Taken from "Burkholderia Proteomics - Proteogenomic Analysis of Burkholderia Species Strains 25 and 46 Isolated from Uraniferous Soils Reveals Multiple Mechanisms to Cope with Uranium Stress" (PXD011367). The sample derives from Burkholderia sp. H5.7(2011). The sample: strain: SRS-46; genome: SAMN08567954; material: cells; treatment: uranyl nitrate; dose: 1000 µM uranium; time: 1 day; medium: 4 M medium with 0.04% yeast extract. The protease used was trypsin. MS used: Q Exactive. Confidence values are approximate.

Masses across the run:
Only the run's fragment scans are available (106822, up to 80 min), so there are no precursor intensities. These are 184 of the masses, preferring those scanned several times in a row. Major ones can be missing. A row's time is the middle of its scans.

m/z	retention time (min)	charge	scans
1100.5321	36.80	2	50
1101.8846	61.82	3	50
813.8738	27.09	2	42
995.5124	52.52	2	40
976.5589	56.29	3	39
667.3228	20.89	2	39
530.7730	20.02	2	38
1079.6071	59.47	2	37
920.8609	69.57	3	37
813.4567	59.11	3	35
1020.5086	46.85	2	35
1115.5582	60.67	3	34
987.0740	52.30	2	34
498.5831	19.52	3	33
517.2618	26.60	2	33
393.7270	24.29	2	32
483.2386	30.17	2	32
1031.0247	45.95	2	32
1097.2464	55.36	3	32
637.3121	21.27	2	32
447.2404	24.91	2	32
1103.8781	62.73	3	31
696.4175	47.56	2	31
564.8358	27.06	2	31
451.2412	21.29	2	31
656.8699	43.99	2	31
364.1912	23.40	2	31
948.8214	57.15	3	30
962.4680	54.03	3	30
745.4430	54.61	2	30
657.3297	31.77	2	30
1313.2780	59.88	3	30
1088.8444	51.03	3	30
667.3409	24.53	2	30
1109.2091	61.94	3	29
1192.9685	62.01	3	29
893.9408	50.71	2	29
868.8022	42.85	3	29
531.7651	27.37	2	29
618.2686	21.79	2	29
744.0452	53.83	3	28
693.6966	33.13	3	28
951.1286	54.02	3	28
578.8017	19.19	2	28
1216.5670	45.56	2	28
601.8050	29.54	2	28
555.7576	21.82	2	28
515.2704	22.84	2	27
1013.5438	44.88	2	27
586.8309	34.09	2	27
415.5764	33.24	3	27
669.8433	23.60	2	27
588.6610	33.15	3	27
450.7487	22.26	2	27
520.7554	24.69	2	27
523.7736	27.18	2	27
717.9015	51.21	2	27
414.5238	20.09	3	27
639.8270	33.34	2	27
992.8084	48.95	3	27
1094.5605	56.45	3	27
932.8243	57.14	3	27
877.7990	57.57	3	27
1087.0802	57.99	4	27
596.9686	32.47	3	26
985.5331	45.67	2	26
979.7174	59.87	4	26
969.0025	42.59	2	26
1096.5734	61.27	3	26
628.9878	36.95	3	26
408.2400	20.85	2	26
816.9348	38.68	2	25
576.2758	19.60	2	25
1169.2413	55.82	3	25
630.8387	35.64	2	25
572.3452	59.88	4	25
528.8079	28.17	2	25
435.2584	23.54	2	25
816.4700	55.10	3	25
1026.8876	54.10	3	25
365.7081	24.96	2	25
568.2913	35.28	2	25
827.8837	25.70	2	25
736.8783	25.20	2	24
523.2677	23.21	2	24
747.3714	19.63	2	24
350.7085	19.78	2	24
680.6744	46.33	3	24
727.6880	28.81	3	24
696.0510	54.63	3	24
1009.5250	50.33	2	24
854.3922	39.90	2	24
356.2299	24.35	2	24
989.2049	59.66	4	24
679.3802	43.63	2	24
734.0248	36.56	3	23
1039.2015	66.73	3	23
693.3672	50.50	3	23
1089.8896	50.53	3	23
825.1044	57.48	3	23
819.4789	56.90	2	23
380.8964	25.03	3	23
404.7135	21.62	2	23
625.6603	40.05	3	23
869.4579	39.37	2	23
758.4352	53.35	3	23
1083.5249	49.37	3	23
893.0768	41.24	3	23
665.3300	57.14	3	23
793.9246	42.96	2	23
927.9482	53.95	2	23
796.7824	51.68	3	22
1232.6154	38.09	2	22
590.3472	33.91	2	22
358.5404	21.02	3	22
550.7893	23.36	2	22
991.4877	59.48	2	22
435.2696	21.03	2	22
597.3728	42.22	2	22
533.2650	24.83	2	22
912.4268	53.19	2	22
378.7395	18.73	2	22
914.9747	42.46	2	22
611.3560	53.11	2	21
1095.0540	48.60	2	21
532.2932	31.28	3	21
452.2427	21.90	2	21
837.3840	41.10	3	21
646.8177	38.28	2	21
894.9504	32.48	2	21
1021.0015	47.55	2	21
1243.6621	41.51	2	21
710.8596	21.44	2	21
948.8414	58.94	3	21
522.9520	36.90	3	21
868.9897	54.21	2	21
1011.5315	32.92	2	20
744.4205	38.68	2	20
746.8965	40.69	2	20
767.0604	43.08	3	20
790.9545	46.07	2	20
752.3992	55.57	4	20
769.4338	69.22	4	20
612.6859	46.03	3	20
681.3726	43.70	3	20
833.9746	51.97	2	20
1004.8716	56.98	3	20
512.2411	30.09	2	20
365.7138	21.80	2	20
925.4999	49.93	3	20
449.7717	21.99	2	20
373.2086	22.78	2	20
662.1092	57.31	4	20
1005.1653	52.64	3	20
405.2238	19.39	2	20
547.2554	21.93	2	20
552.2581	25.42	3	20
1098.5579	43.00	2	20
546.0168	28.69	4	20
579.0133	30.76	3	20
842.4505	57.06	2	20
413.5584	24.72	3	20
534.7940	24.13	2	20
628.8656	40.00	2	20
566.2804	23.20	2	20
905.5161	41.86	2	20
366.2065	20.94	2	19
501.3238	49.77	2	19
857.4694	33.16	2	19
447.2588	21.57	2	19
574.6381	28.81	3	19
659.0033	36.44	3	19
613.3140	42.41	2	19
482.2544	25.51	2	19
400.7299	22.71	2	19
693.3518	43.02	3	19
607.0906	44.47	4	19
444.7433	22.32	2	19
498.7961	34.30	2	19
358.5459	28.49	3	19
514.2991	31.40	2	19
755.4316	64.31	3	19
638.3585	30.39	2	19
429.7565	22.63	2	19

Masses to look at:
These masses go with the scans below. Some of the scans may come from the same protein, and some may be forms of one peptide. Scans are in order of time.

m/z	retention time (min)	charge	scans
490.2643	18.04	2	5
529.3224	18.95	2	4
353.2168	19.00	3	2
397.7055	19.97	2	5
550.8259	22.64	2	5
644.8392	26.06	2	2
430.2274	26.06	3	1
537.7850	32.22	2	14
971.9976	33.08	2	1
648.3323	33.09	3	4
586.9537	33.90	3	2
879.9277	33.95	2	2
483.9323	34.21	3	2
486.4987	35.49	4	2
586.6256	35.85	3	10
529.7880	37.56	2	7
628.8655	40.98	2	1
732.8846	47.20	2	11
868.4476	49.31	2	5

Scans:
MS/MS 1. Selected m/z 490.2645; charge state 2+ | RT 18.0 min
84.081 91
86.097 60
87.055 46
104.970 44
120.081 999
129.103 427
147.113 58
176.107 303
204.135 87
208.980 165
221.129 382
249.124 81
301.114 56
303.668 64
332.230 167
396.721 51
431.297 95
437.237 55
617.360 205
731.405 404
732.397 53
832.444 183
First choice: FTNGEVKGK (99%)
Annotation: 147.113: y1 | 204.135: y2 | 332.230: y3 | 431.297: y4 | 617.360: y6 | 731.405: y7 | 832.444: y8 | 249.124: b2 | 129.103: y1-H2O | 221.129: a2 | 301.114: int(NGE) | 84.081: immonium K-NH3 | 87.055: immonium N | 120.081: immonium F

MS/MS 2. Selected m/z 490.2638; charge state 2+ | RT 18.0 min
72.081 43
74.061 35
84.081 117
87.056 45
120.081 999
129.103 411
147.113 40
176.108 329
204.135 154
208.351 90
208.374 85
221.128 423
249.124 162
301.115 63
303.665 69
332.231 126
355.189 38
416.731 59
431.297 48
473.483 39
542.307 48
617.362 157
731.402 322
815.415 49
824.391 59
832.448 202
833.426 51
The same precursor as scan 1 and at about the same time. Shared peaks include scan 1's b2, y1, y2, y3, y4, y6, y7 and y8.
First choice: FTNGEVKGK (99%)
Annotation: 147.113: y1 | 204.135: y2 | 332.231: y3 | 431.297: y4 | 617.362: y6 | 731.402: y7 | 832.448: y8 | 416.731: y8²⁺ | 249.124: b2 | 833.426: b8 | 129.103: y1-H2O | 815.415: b8-H2O | 221.128: a2 | 301.115: int(NGE) | 72.081: immonium V | 74.061: immonium T | 84.081: immonium K-NH3 | 87.056: immonium N | 120.081: immonium F

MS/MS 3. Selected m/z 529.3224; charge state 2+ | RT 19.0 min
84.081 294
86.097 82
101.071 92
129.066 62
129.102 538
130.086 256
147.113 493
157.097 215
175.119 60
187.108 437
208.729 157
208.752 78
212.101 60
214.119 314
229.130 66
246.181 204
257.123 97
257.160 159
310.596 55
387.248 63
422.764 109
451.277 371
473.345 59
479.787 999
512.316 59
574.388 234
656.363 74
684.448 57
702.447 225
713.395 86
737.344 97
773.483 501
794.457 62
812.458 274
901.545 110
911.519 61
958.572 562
First choice: VGGAAQTKVVK (99%)
Annotation: 147.113: y1 | 246.181: y2 | 473.345: y4 | 574.388: y5 | 702.447: y6 | 773.483: y7 | 387.248: y7²⁺ | 422.764: y8²⁺ | 901.545: y9 | 451.277: y9²⁺ | 958.572: y10 | 479.787: y10²⁺ | 157.097: b2 | 214.119: b3 | 713.395: b8 | 812.458: b9 | 911.519: b10 | 130.086: y1-NH3 | 684.448: y6-H2O | 794.457: b9-H2O | 129.102: a2 | 129.066: int(GA) | 257.123: int(GGAA) | 84.081: immonium K-NH3 | 101.071: immonium Q

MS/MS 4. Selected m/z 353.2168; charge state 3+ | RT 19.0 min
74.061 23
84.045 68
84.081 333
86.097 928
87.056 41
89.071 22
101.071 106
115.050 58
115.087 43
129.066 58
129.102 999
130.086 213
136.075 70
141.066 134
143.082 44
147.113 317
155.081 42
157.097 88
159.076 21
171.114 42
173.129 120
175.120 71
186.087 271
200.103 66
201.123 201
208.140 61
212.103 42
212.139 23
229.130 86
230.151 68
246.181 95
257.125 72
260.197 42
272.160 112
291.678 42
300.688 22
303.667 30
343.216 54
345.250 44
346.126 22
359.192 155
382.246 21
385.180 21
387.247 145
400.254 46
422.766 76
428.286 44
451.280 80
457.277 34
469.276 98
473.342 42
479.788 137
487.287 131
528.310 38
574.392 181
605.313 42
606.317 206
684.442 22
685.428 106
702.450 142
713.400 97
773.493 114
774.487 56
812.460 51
Same neutral mass as scan 3, in a different charge state and at about the same time. Shared peaks include scan 3's y4, y5, y6, y7, y7²⁺, y8²⁺, y9²⁺ and y10²⁺.
First choice: VGGAAQTKVVK (99%)
Annotation: 147.113: y1 | 74.061: y1²⁺ | 246.181: y2 | 345.250: y3 | 173.129: y3²⁺ | 473.342: y4 | 574.392: y5 | 702.450: y6 | 773.493: y7 | 387.247: y7²⁺ | 422.766: y8²⁺ | 451.280: y9²⁺ | 479.788: y10²⁺ | 157.097: b2 | 713.400: b8 | 812.460: b9 | 130.086: y1-NH3 | 684.442: y6-H2O | 685.428: y6-NH3 | 343.216: y6-NH3²⁺ | 129.102: a2 | 87.056: int(GG-CO) | 115.050: int(GG) | 115.087: int(AA-CO) | 129.066: int(GA) | 143.082: int(AA) | 186.087: int(GGA) | 200.103: int(AQ) | 212.139: int(TK-H2O) | 230.151: int(TK) | 257.125: int(GGAA) | 428.286: int(TKVV) | 457.277: int(QTKV) | 84.045: immonium Q-NH3 | 84.081: immonium K-NH3 | 101.071: immonium Q

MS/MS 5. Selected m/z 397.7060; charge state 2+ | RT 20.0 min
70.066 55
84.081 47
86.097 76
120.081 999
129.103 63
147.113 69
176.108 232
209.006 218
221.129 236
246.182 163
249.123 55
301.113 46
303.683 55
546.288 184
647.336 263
Relative to scan 2, this peptide measures about 185.12 Da lighter. Shared peaks include that scan's b2 and y1. Shifted by that mass: that scan's y4 to 246.182 (y2 here), y7 to 546.288 (y5 here), y8 to 647.336 (y6 here).
First choice: FTNGEVK (95%)
Annotation: 147.113: y1 | 246.182: y2 | 546.288: y5 | 647.336: y6 | 249.123: b2 | 129.103: y1-H2O | 221.129: a2 | 301.113: int(NGE) | 84.081: immonium K-NH3 | 120.081: immonium F

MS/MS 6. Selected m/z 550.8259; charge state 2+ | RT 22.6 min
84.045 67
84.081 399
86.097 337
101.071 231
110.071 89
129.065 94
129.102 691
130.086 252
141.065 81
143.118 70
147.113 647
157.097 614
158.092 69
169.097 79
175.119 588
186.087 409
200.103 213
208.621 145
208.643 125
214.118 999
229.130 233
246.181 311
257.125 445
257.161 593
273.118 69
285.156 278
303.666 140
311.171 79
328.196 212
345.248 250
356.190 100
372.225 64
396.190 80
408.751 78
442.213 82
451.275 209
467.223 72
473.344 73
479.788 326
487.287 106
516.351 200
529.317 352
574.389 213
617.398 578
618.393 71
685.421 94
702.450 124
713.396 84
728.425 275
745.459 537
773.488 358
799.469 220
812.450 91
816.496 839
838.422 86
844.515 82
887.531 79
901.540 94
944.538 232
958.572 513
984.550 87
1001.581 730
Against scan 3, this peptide measures about 43.01 Da heavier. Shared peaks include that scan's b2, b3, y1 and y2. Shifted by that mass, divided by the ion's charge: scan 3's y4 to 516.351, y5 to 617.398, y6 to 745.459, y7 to 816.496, y7²⁺ to 408.751.
First choice: VGGAAQTK[Carbamyl]VVK (90%)
Annotation: 147.113: y1 | 246.181: y2 | 345.248: y3 | 516.351: y4 | 617.398: y5 | 745.459: y6 | 816.496: y7 | 408.751: y7²⁺ | 887.531: y8 | 1001.581: y10 | 157.097: b2 | 214.118: b3 | 285.156: b4 | 356.190: b5 | 130.086: y1-NH3 | 728.425: y6-NH3 | 799.469: y7-NH3 | 984.550: y10-NH3 | 467.223: b6-NH3 | 129.102: a2 | 257.161: a4 | 328.196: a5 | 129.065: int(GA) | 186.087: int(GGA) | 200.103: int(AQ) | 257.125: int(GGAA) | 372.225: int(TK[Carbamyl]V) | 84.045: immonium Q-NH3 | 84.081: immonium K-NH3 | 101.071: immonium Q

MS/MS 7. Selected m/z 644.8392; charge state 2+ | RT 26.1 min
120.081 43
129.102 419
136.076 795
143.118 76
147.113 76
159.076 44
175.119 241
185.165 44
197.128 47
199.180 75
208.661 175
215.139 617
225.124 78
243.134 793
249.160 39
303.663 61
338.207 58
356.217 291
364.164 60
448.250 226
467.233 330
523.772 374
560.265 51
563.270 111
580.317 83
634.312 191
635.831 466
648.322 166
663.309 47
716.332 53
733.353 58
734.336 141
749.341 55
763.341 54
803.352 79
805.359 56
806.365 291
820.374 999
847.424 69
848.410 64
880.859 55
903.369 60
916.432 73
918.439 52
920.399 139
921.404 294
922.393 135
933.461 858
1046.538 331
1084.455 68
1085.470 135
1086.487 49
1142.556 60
First choice: ELIIGDRQC[Carbamidomethyl]GK (99%)
Annotation: 147.113: y1 | 364.164: y3 | 648.322: y5 | 763.341: y6 | 820.374: y7 | 933.461: y8 | 467.233: y8²⁺ | 1046.538: y9 | 523.772: y9²⁺ | 580.317: y10²⁺ | 243.134: b2 | 356.217: b3 | 1142.556: b10 | 129.102: y1-H2O | 803.352: y7-NH3 | 916.432: y8-NH3 | 225.124: b2-H2O | 338.207: b3-H2O | 563.270: b10-NH3²⁺ | 215.139: a2 | 635.831: precursor-H2O²⁺

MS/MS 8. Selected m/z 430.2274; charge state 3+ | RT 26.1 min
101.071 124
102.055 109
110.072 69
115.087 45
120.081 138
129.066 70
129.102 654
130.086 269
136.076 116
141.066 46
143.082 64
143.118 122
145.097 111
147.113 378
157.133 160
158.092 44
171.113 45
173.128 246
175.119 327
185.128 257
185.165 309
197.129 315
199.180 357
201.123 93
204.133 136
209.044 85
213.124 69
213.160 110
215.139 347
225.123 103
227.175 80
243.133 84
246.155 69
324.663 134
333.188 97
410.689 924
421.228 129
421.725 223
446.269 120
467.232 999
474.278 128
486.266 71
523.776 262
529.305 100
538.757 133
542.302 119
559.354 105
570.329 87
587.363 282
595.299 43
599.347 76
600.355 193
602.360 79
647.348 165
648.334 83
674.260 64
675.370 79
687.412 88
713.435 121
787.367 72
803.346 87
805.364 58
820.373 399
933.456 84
The same neutral mass as scan 7, at another charge and at about the same time. Recurring here: scan 7's b2, y1, y7, y8, y8²⁺ and y9²⁺.
First choice: ELIIGDRQC[Carbamidomethyl]GK (99%)
Annotation: 147.113: y1 | 204.133: y2 | 324.663: y5²⁺ | 820.373: y7 | 410.689: y7²⁺ | 933.456: y8 | 467.232: y8²⁺ | 523.776: y9²⁺ | 243.133: b2 | 129.102: y1-H2O | 130.086: y1-NH3 | 803.346: y7-NH3 | 225.123: b2-H2O | 102.055: a1 | 215.139: a2 | 101.071: immonium Q

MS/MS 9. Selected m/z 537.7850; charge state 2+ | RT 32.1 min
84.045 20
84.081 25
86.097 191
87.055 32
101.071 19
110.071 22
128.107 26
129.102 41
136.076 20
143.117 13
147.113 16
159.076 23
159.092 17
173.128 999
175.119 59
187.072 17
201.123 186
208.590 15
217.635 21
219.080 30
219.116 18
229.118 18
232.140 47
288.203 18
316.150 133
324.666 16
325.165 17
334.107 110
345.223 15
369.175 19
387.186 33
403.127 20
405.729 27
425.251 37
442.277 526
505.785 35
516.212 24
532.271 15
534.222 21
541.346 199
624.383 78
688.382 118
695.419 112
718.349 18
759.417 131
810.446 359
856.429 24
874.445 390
First choice: SIDAM[Oxidation]VPIGR (99%)
Annotation: 175.119: y1 | 232.140: y2 | 345.223: y3 | 442.277: y4 | 541.346: y5 | 688.382: y6 | 759.417: y7 | 874.445: y8 | 201.123: b2 | 316.150: b3 | 387.186: b4 | 534.222: b5 | 425.251: y4-NH3 | 624.383: y6-CH4SO | 695.419: y7-CH4SO | 810.446: y8-CH4SO | 856.429: y8-H2O | 369.175: b4-H2O | 516.212: b5-H2O | 173.128: a2 | 505.785: precursor-CH4SO²⁺ | 159.076: int(DA-CO) | 187.072: int(DA) | 219.080: int(AM[Oxidation]) | 229.118: int(ID) | 334.107: int(DAM[Oxidation]) | 86.097: immonium L/I

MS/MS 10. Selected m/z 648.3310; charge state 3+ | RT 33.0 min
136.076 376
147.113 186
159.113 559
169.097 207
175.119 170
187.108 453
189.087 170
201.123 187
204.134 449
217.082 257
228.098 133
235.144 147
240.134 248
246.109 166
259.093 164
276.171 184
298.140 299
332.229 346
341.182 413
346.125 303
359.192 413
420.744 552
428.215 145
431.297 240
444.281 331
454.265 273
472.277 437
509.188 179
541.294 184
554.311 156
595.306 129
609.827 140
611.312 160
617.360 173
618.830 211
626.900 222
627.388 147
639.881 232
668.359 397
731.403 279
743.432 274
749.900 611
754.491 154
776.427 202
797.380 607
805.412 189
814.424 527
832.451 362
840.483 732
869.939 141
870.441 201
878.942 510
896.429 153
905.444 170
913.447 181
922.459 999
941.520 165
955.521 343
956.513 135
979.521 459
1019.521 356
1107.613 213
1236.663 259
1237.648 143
Against scan 1, the neutral mass is about 963.46 Da heavier. The peaks in common include that scan's y1, y2, y3, y4, y6, y7 and y8.
First choice: VSEEYVEKFTNGEVKGK (99%)
Annotation: 147.113: y1 | 204.134: y2 | 332.229: y3 | 431.297: y4 | 617.360: y6 | 731.403: y7 | 832.451: y8 | 979.521: y9 | 1107.613: y10 | 554.311: y10²⁺ | 1236.663: y11 | 618.830: y11²⁺ | 668.359: y12²⁺ | 749.900: y13²⁺ | 814.424: y14²⁺ | 878.942: y15²⁺ | 922.459: y16²⁺ | 187.108: b2 | 609.827: y11-H2O²⁺ | 805.412: y14-H2O²⁺ | 869.939: y15-H2O²⁺ | 913.447: y16-H2O²⁺ | 169.097: b2-H2O | 298.140: b3-H2O | 797.380: b14-H2O²⁺ | 159.113: a2 | 189.087: int(SE-CO) | 217.082: int(SE) | 259.093: int(EE) | 276.171: int(KF) | 346.125: int(SEE) | 509.188: int(SEEY) | 136.076: immonium Y | 870.441: y15-H2O²⁺ M+1

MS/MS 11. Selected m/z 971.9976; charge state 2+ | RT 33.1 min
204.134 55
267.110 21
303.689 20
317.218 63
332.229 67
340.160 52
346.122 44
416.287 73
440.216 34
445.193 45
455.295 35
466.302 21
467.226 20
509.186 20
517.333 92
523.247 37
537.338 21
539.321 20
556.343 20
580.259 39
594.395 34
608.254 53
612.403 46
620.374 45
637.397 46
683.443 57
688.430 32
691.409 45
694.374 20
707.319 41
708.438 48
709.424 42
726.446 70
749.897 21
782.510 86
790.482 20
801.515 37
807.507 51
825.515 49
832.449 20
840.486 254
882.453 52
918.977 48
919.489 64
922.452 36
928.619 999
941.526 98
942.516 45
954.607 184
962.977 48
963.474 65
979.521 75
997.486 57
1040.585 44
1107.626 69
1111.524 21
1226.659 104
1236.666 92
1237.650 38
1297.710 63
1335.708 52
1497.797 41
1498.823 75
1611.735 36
Same neutral mass as scan 10, at another charge and at about the same time. Shared peaks include scan 10's y2, y3, y8, y9, y10, y11, y13²⁺ and y16²⁺.
First choice: VSEEYVEKFTNGEVKGK (99%)
Annotation: 204.134: y2 | 332.229: y3 | 832.449: y8 | 979.521: y9 | 1107.626: y10 | 1236.666: y11 | 1335.708: y12 | 749.897: y13²⁺ | 922.452: y16²⁺ | 445.193: b4 | 608.254: b5 | 707.319: b6 | 1111.524: b9 | 1611.735: b14 | 580.259: a5 | 962.977: precursor-H2O²⁺ | 963.474: precursor-NH3²⁺

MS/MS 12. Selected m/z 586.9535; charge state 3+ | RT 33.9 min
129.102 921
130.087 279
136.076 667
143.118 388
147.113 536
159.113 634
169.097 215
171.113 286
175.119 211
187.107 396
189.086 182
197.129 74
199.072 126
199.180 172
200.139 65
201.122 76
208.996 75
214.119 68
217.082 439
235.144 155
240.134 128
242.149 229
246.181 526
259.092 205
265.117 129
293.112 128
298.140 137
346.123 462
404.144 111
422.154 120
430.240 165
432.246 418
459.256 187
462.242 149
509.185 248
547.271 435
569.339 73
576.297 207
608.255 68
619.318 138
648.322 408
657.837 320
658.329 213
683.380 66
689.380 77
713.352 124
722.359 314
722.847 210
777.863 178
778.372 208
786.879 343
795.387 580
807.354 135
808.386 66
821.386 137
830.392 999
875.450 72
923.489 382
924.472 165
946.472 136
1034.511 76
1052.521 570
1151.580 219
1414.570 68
Against scan 10, this peptide measures about 184.13 Da lighter. Shared peaks include scan 10's b2 and y1. Moved by the same mass, divided by the ion's charge: scan 10's y7 to 547.271 (y5 here), y8 to 648.322 (y6 here), y9 to 795.387 (y7 here), y10 to 923.489 (y8 here), y10²⁺ to 462.242 (y8²⁺ here).
First choice: VSEEYVEKFTN[Deamidated]GEVK (99%)
Annotation: 147.113: y1 | 246.181: y2 | 432.246: y4 | 547.271: y5 | 648.322: y6 | 795.387: y7 | 923.489: y8 | 462.242: y8²⁺ | 1052.521: y9 | 1151.580: y10 | 576.297: y10²⁺ | 657.837: y11²⁺ | 722.359: y12²⁺ | 786.879: y13²⁺ | 830.392: y14²⁺ | 187.107: b2 | 608.255: b5 | 129.102: y1-H2O | 130.087: y1-NH3 | 778.372: y7-NH3 | 1034.511: y9-H2O | 713.352: y12-H2O²⁺ | 777.863: y13-H2O²⁺ | 821.386: y14-H2O²⁺ | 169.097: b2-H2O | 298.140: b3-H2O | 159.113: a2 | 189.086: int(SE-CO) | 199.072: int(SE-H2O) | 217.082: int(SE) | 259.092: int(EE) | 265.117: int(EY-CO) | 293.112: int(EY) | 346.123: int(SEE) | 404.144: int(EEY-H2O) | 422.154: int(EEY) | 509.185: int(SEEY) | 136.076: immonium Y

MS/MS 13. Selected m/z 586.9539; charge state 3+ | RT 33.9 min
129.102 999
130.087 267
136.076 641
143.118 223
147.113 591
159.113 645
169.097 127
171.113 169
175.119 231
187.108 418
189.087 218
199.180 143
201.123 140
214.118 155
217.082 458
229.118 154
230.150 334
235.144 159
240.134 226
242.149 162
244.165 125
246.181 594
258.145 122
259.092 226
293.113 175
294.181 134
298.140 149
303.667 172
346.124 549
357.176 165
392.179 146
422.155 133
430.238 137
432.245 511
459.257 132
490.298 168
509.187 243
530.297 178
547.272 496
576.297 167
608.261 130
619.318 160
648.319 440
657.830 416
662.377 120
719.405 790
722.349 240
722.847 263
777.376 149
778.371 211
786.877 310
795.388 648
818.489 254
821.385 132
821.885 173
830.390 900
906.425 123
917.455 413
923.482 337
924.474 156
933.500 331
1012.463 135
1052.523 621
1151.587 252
The same precursor as scan 12 and at about the same time. Shared peaks include scan 12's y8, y9, y10, y10²⁺, y11²⁺, y12²⁺, y13²⁺ and y14²⁺.
First choice: VSEEYVEKFTN[Deamidated]GEVK (99%)
Annotation: 147.113: y1 | 246.181: y2 | 432.245: y4 | 547.272: y5 | 648.319: y6 | 795.388: y7 | 923.482: y8 | 1052.523: y9 | 1151.587: y10 | 576.297: y10²⁺ | 657.830: y11²⁺ | 722.349: y12²⁺ | 786.877: y13²⁺ | 830.390: y14²⁺ | 187.108: b2 | 608.261: b5 | 129.102: y1-H2O | 130.087: y1-NH3 | 777.376: y7-H2O | 821.385: y14-H2O²⁺ | 821.885: y14-NH3²⁺ | 169.097: b2-H2O | 298.140: b3-H2O | 159.113: a2 | 189.087: int(SE-CO) | 201.123: int(VE-CO) | 217.082: int(SE) | 229.118: int(VE) | 230.150: int(EK-CO) | 240.134: int(EK-H2O) | 258.145: int(EK) | 259.092: int(EE) | 293.113: int(EY) | 346.124: int(SEE) | 392.179: int(EYV) | 422.155: int(EEY) | 509.187: int(SEEY) | 136.076: immonium Y | 722.847: y12²⁺ M+1

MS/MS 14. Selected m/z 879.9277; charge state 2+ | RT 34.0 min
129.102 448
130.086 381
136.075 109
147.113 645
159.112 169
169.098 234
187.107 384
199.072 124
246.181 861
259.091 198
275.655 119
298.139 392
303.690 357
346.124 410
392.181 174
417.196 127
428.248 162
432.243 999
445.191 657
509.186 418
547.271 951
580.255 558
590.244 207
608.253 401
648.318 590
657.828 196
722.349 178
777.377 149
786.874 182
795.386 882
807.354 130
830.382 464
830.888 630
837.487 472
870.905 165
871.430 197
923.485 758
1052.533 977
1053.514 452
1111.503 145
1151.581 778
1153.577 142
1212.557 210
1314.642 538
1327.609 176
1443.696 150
Same neutral mass as scan 13, in a different charge state and at about the same time. The peaks in common include scan 13's y7, y8, y9, y10, y11²⁺, y12²⁺, y13²⁺ and y14²⁺.
First choice: VSEEYVEKFTN[Deamidated]GEVK (99%)
Annotation: 147.113: y1 | 246.181: y2 | 432.243: y4 | 547.271: y5 | 648.318: y6 | 795.386: y7 | 923.485: y8 | 1052.533: y9 | 1151.581: y10 | 1314.642: y11 | 657.828: y11²⁺ | 1443.696: y12 | 722.349: y12²⁺ | 786.874: y13²⁺ | 830.382: y14²⁺ | 187.107: b2 | 445.191: b4 | 608.253: b5 | 1212.557: b10 | 1327.609: b11 | 129.102: y1-H2O | 130.086: y1-NH3 | 777.377: y7-H2O | 169.098: b2-H2O | 298.139: b3-H2O | 590.244: b5-H2O | 159.112: a2 | 417.196: a4 | 870.905: precursor-H2O²⁺ | 259.091: int(EE) | 346.124: int(SEE) | 392.181: int(EYV) | 509.186: int(SEEY) | 136.075: immonium Y | 830.888: y14²⁺ M+1

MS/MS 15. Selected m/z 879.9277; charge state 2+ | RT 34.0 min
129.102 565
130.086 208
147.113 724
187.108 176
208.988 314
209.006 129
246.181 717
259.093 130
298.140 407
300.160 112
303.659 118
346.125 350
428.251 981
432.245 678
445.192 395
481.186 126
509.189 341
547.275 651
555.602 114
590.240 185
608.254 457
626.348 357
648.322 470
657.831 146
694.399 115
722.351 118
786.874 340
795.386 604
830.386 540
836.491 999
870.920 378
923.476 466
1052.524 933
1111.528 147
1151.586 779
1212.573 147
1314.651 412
The same precursor as scan 14 and at about the same time. The peaks in common include that scan's y8, y9, y10, y11, y11²⁺, y12²⁺, y13²⁺ and y14²⁺.
First choice: VSEEYVEKFTN[Deamidated]GEVK (99%)
Annotation: 147.113: y1 | 246.181: y2 | 432.245: y4 | 547.275: y5 | 648.322: y6 | 795.386: y7 | 923.476: y8 | 1052.524: y9 | 1151.586: y10 | 1314.651: y11 | 657.831: y11²⁺ | 722.351: y12²⁺ | 786.874: y13²⁺ | 830.386: y14²⁺ | 187.108: b2 | 445.192: b4 | 608.254: b5 | 1111.528: b9 | 1212.573: b10 | 129.102: y1-H2O | 130.086: y1-NH3 | 298.140: b3-H2O | 590.240: b5-H2O | 870.920: precursor-H2O²⁺ | 259.093: int(EE) | 346.125: int(SEE) | 509.189: int(SEEY)

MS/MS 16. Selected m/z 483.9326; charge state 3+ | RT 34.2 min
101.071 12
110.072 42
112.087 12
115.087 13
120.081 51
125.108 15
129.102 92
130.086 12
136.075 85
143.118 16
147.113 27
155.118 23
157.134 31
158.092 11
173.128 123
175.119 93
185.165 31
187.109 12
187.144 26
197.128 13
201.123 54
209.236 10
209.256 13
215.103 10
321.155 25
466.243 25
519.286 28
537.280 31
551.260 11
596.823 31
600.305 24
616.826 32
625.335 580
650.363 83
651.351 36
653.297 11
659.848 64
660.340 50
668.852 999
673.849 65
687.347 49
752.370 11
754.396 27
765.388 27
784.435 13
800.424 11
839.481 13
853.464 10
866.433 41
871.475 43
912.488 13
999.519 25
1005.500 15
First choice: LSGGIRTDLAQYR (99%)
Annotation: 175.119: y1 | 466.243: y3 | 537.280: y4 | 650.363: y5 | 765.388: y6 | 866.433: y7 | 596.823: y10²⁺ | 625.335: y11²⁺ | 668.852: y12²⁺ | 201.123: b2 | 800.424: b8 | 158.092: y1-NH3 | 321.155: y2-NH3 | 1005.500: y8-NH3 | 616.826: y11-NH3²⁺ | 659.848: y12-H2O²⁺ | 660.340: y12-NH3²⁺ | 173.128: a2 | 101.071: immonium Q | 112.087: immonium R-NH3 | 136.075: immonium Y

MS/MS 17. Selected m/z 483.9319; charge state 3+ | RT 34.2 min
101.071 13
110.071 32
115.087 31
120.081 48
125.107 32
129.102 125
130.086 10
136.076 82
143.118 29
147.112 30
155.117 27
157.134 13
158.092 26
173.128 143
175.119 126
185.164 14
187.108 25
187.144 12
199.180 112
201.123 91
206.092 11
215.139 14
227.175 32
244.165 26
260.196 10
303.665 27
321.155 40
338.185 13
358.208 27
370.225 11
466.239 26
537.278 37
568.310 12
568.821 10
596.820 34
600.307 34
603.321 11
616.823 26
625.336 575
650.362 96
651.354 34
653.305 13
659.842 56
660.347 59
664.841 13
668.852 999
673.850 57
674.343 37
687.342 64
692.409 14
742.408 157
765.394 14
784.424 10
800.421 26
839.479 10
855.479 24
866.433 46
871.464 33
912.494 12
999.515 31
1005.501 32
The same precursor as scan 16 and at about the same time. Shared peaks include that scan's y3, y4, y5, y6, y7, y10²⁺, y11²⁺ and y12²⁺.
First choice: LSGGIRTDLAQYR (99%)
Annotation: 175.119: y1 | 338.185: y2 | 466.239: y3 | 537.278: y4 | 650.362: y5 | 765.394: y6 | 866.433: y7 | 568.310: y9²⁺ | 596.820: y10²⁺ | 625.336: y11²⁺ | 668.852: y12²⁺ | 201.123: b2 | 800.421: b8 | 158.092: y1-NH3 | 321.155: y2-NH3 | 1005.501: y8-NH3 | 616.823: y11-NH3²⁺ | 659.842: y12-H2O²⁺ | 660.347: y12-NH3²⁺ | 173.128: a2 | 101.071: immonium Q | 136.076: immonium Y

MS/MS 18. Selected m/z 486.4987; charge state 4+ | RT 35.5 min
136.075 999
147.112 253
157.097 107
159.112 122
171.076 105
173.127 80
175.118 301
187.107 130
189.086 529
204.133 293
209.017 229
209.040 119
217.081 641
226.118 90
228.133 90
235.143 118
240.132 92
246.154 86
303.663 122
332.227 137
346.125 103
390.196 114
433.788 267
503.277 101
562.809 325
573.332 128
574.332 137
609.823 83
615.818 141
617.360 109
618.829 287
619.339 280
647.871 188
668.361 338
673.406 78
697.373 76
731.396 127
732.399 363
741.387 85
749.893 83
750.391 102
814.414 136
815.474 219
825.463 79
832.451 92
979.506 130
Same neutral mass as scan 10, in a different charge state, but 2 min later. Recurring here: scan 10's y6, y7, y8, y9, y11²⁺, y12²⁺, y13²⁺ and y14²⁺.
First choice: VSEEYVEKFTNGEVKGK (99%)
Annotation: 147.112: y1 | 204.133: y2 | 332.227: y3 | 617.360: y6 | 731.396: y7 | 832.451: y8 | 979.506: y9 | 618.829: y11²⁺ | 668.361: y12²⁺ | 749.893: y13²⁺ | 814.414: y14²⁺ | 187.107: b2 | 609.823: y11-H2O²⁺ | 741.387: y13-NH3²⁺ | 159.112: a2 | 346.125: int(SEE) | 136.075: immonium Y | 750.391: y13²⁺ M+1

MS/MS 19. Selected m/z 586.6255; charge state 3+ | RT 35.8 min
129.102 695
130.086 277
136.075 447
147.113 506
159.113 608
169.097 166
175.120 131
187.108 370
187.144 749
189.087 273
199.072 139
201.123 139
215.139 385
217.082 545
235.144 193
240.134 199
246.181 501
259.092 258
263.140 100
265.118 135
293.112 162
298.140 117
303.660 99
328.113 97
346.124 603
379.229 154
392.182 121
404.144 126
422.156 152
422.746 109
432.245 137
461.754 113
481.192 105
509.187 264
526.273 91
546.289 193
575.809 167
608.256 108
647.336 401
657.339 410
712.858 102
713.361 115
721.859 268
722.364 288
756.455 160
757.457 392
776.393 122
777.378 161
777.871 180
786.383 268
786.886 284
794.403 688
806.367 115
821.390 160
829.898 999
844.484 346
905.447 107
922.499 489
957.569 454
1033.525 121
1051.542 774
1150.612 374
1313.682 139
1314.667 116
Compared with scan 12, the neutral mass is about 0.98 Da lighter. Shared peaks include scan 12's b2, b5, y1, y2 and y4. Moved by the same mass, divided by the ion's charge: scan 12's y5 to 546.289, y6 to 647.336, y7 to 794.403, y8 to 922.499, y8²⁺ to 461.754.
First choice: VSEEYVEKFTNGEVK (99%)
Annotation: 147.113: y1 | 246.181: y2 | 432.245: y4 | 546.289: y5 | 647.336: y6 | 794.403: y7 | 922.499: y8 | 461.754: y8²⁺ | 1051.542: y9 | 526.273: y9²⁺ | 1150.612: y10 | 575.809: y10²⁺ | 1313.682: y11 | 657.339: y11²⁺ | 721.859: y12²⁺ | 786.383: y13²⁺ | 829.898: y14²⁺ | 187.108: b2 | 608.256: b5 | 129.102: y1-H2O | 130.086: y1-NH3 | 776.393: y7-H2O | 777.378: y7-NH3 | 1033.525: y9-H2O | 712.858: y12-H2O²⁺ | 777.871: y13-NH3²⁺ | 821.390: y14-NH3²⁺ | 169.097: b2-H2O | 298.140: b3-H2O | 159.113: a2 | 189.087: int(SE-CO) | 199.072: int(SE-H2O) | 217.082: int(SE) | 235.144: int(YV-CO) | 259.092: int(EE) | 263.140: int(YV) | 265.118: int(EY-CO) | 293.112: int(EY) | 328.113: int(SEE-H2O) | 346.124: int(SEE) | 392.182: int(EYV) | 404.144: int(EEY-H2O) | 422.156: int(EEY) | 509.187: int(SEEY) | 136.075: immonium Y | 713.361: y12-H2O²⁺ M+1 | 722.364: y12²⁺ M+1 | 786.886: y13²⁺ M+1

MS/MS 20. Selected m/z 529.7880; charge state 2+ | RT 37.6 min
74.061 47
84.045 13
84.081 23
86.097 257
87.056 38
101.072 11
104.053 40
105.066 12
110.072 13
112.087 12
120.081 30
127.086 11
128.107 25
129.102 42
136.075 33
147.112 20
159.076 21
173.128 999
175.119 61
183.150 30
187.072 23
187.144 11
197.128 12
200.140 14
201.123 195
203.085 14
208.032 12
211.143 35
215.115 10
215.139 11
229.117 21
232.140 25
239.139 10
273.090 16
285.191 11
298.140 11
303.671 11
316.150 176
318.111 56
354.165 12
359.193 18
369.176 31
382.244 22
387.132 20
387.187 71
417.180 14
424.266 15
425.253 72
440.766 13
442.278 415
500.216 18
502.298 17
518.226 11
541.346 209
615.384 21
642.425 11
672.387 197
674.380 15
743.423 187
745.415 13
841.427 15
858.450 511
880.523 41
Against scan 9, the neutral mass is about 15.99 Da lighter. Recurring here: scan 9's b2, b3, b4, y1, y2, y4 and y5. Shifted by that mass: that scan's b5 to 518.226, y6 to 672.387, y7 to 743.423, y8 to 858.450.
First choice: SIDAMVPIGR (99%)
Annotation: 175.119: y1 | 232.140: y2 | 442.278: y4 | 541.346: y5 | 672.387: y6 | 743.423: y7 | 858.450: y8 | 201.123: b2 | 316.150: b3 | 387.187: b4 | 518.226: b5 | 215.115: y2-NH3 | 424.266: y4-H2O | 425.253: y4-NH3 | 841.427: y8-NH3 | 298.140: b3-H2O | 369.176: b4-H2O | 500.216: b5-H2O | 173.128: a2 | 359.193: a4 | 159.076: int(DA-CO) | 183.150: int(PI-CO) | 187.072: int(DA) | 197.128: int(VP) | 203.085: int(AM) | 211.143: int(PI) | 229.117: int(ID) | 318.111: int(DAM) | 417.180: int(DAMV) | 86.097: immonium L/I | 104.053: immonium M | 112.087: immonium R-NH3

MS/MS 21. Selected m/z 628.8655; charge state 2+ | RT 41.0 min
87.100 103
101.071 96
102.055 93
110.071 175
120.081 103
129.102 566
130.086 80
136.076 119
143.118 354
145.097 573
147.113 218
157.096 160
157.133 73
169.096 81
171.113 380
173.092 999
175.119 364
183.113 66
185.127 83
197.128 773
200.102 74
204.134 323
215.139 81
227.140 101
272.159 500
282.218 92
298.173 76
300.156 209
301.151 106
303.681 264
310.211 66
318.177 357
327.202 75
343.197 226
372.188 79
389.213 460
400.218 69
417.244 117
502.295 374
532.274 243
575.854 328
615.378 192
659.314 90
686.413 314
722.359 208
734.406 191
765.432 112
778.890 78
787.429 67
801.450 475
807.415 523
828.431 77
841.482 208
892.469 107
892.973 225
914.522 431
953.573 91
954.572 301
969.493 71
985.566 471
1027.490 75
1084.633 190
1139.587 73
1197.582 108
First choice: TAVALDAIINQK (99%)
Annotation: 147.113: y1 | 389.213: y3 | 502.295: y4 | 615.378: y5 | 686.413: y6 | 801.450: y7 | 914.522: y8 | 985.566: y9 | 1084.633: y10 | 173.092: b2 | 272.159: b3 | 343.197: b4 | 129.102: y1-H2O | 130.086: y1-NH3 | 372.188: y3-NH3 | 145.097: a2 | 300.156: int(ALD) | 101.071: immonium Q

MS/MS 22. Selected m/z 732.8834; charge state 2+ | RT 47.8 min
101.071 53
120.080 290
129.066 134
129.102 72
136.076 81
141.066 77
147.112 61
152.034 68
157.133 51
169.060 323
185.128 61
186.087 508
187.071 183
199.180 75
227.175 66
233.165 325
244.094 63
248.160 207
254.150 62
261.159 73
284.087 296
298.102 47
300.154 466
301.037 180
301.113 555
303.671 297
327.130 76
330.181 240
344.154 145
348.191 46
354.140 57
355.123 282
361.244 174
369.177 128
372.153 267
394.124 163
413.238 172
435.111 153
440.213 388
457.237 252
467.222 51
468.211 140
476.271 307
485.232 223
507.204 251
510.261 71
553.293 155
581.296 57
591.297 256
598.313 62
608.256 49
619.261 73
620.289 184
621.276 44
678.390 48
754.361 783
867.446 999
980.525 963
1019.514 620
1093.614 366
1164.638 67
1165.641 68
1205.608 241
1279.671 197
First choice: GQDALIIYDDLTK (99%)
Annotation: 147.112: y1 | 248.160: y2 | 361.244: y3 | 476.271: y4 | 591.297: y5 | 754.361: y6 | 867.446: y7 | 980.525: y8 | 1093.614: y9 | 1164.638: y10 | 1279.671: y11 | 186.087: b2 | 301.113: b3 | 372.153: b4 | 485.232: b5 | 598.313: b6 | 129.102: y1-H2O | 169.060: b2-NH3 | 284.087: b3-NH3 | 354.140: b4-H2O | 355.123: b4-NH3 | 467.222: b5-H2O | 468.211: b5-NH3 | 581.296: b6-NH3 | 344.154: a4 | 457.237: a5 | 157.133: int(AL-CO) | 185.128: int(AL) | 187.071: int(DA) | 199.180: int(LI-CO) | 227.175: int(LI) | 244.094: int(QD) | 300.154: int(DAL) | 394.124: int(YDD) | 413.238: int(DALI) | 507.204: int(IYDD) | 101.071: immonium Q | 136.076: immonium Y | 1165.641: y10 M+1

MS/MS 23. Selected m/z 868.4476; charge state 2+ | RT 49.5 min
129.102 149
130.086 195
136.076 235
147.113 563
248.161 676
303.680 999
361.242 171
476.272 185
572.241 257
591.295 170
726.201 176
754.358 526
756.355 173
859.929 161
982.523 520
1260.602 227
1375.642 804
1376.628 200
Relative to scan 22, this peptide measures about 271.13 Da heavier. Recurring here: scan 22's y1, y2, y3, y4, y5 and y6. Shifted by that mass: that scan's b3 to 572.241 (b5 here), b5 to 756.355 (b7 here).
First choice: DRGQDALIIYDDLTK (99%)
Annotation: 147.113: y1 | 248.161: y2 | 361.242: y3 | 476.272: y4 | 591.295: y5 | 754.358: y6 | 572.241: b5 | 756.355: b7 | 982.523: b9 | 1260.602: b11 | 1375.642: b12 | 129.102: y1-H2O | 130.086: y1-NH3 | 859.929: precursor-NH3²⁺ | 136.076: immonium Y

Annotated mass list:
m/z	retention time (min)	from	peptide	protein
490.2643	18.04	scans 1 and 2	FTNGEVKGK	atpA
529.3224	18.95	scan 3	VGGAAQTKVVK	atpA
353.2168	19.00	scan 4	VGGAAQTKVVK	atpA
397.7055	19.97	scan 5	FTNGEVK	atpA
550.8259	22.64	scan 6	VGGAAQTK[Carbamyl]VVK	atpA
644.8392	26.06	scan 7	ELIIGDRQC[Carbamidomethyl]GK	atpA
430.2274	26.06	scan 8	ELIIGDRQC[Carbamidomethyl]GK	atpA
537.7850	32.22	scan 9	SIDAM[Oxidation]VPIGR	atpA
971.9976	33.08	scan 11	VSEEYVEKFTNGEVKGK	atpA
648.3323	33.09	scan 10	VSEEYVEKFTNGEVKGK	atpA
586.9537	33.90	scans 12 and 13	VSEEYVEKFTN[Deamidated]GEVK	atpA
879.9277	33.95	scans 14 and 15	VSEEYVEKFTN[Deamidated]GEVK	atpA
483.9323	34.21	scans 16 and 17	LSGGIRTDLAQYR	atpA
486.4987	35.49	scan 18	VSEEYVEKFTNGEVKGK	atpA
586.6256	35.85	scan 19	VSEEYVEKFTNGEVK	atpA
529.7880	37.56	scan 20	SIDAMVPIGR	atpA
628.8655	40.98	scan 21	TAVALDAIINQK	atpA
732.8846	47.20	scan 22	GQDALIIYDDLTK	atpA
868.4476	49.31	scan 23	DRGQDALIIYDDLTK	atpA

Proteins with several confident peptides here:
- Scans 1, 2, 3, 4, 5, 6, 7, 8, 9, 10, 11, 12, 13, 14, 15, 16, 17, 18, 19, 20, 21, 22 and 23: 11 peptides of ATP synthase subunit alpha (atpA, A0AA88ZC54, Burkholderia cepacia). These scans cover residues 152-161, 165-187, 251-265, 304-320, 377-387 and 389-401 of its 513 residues.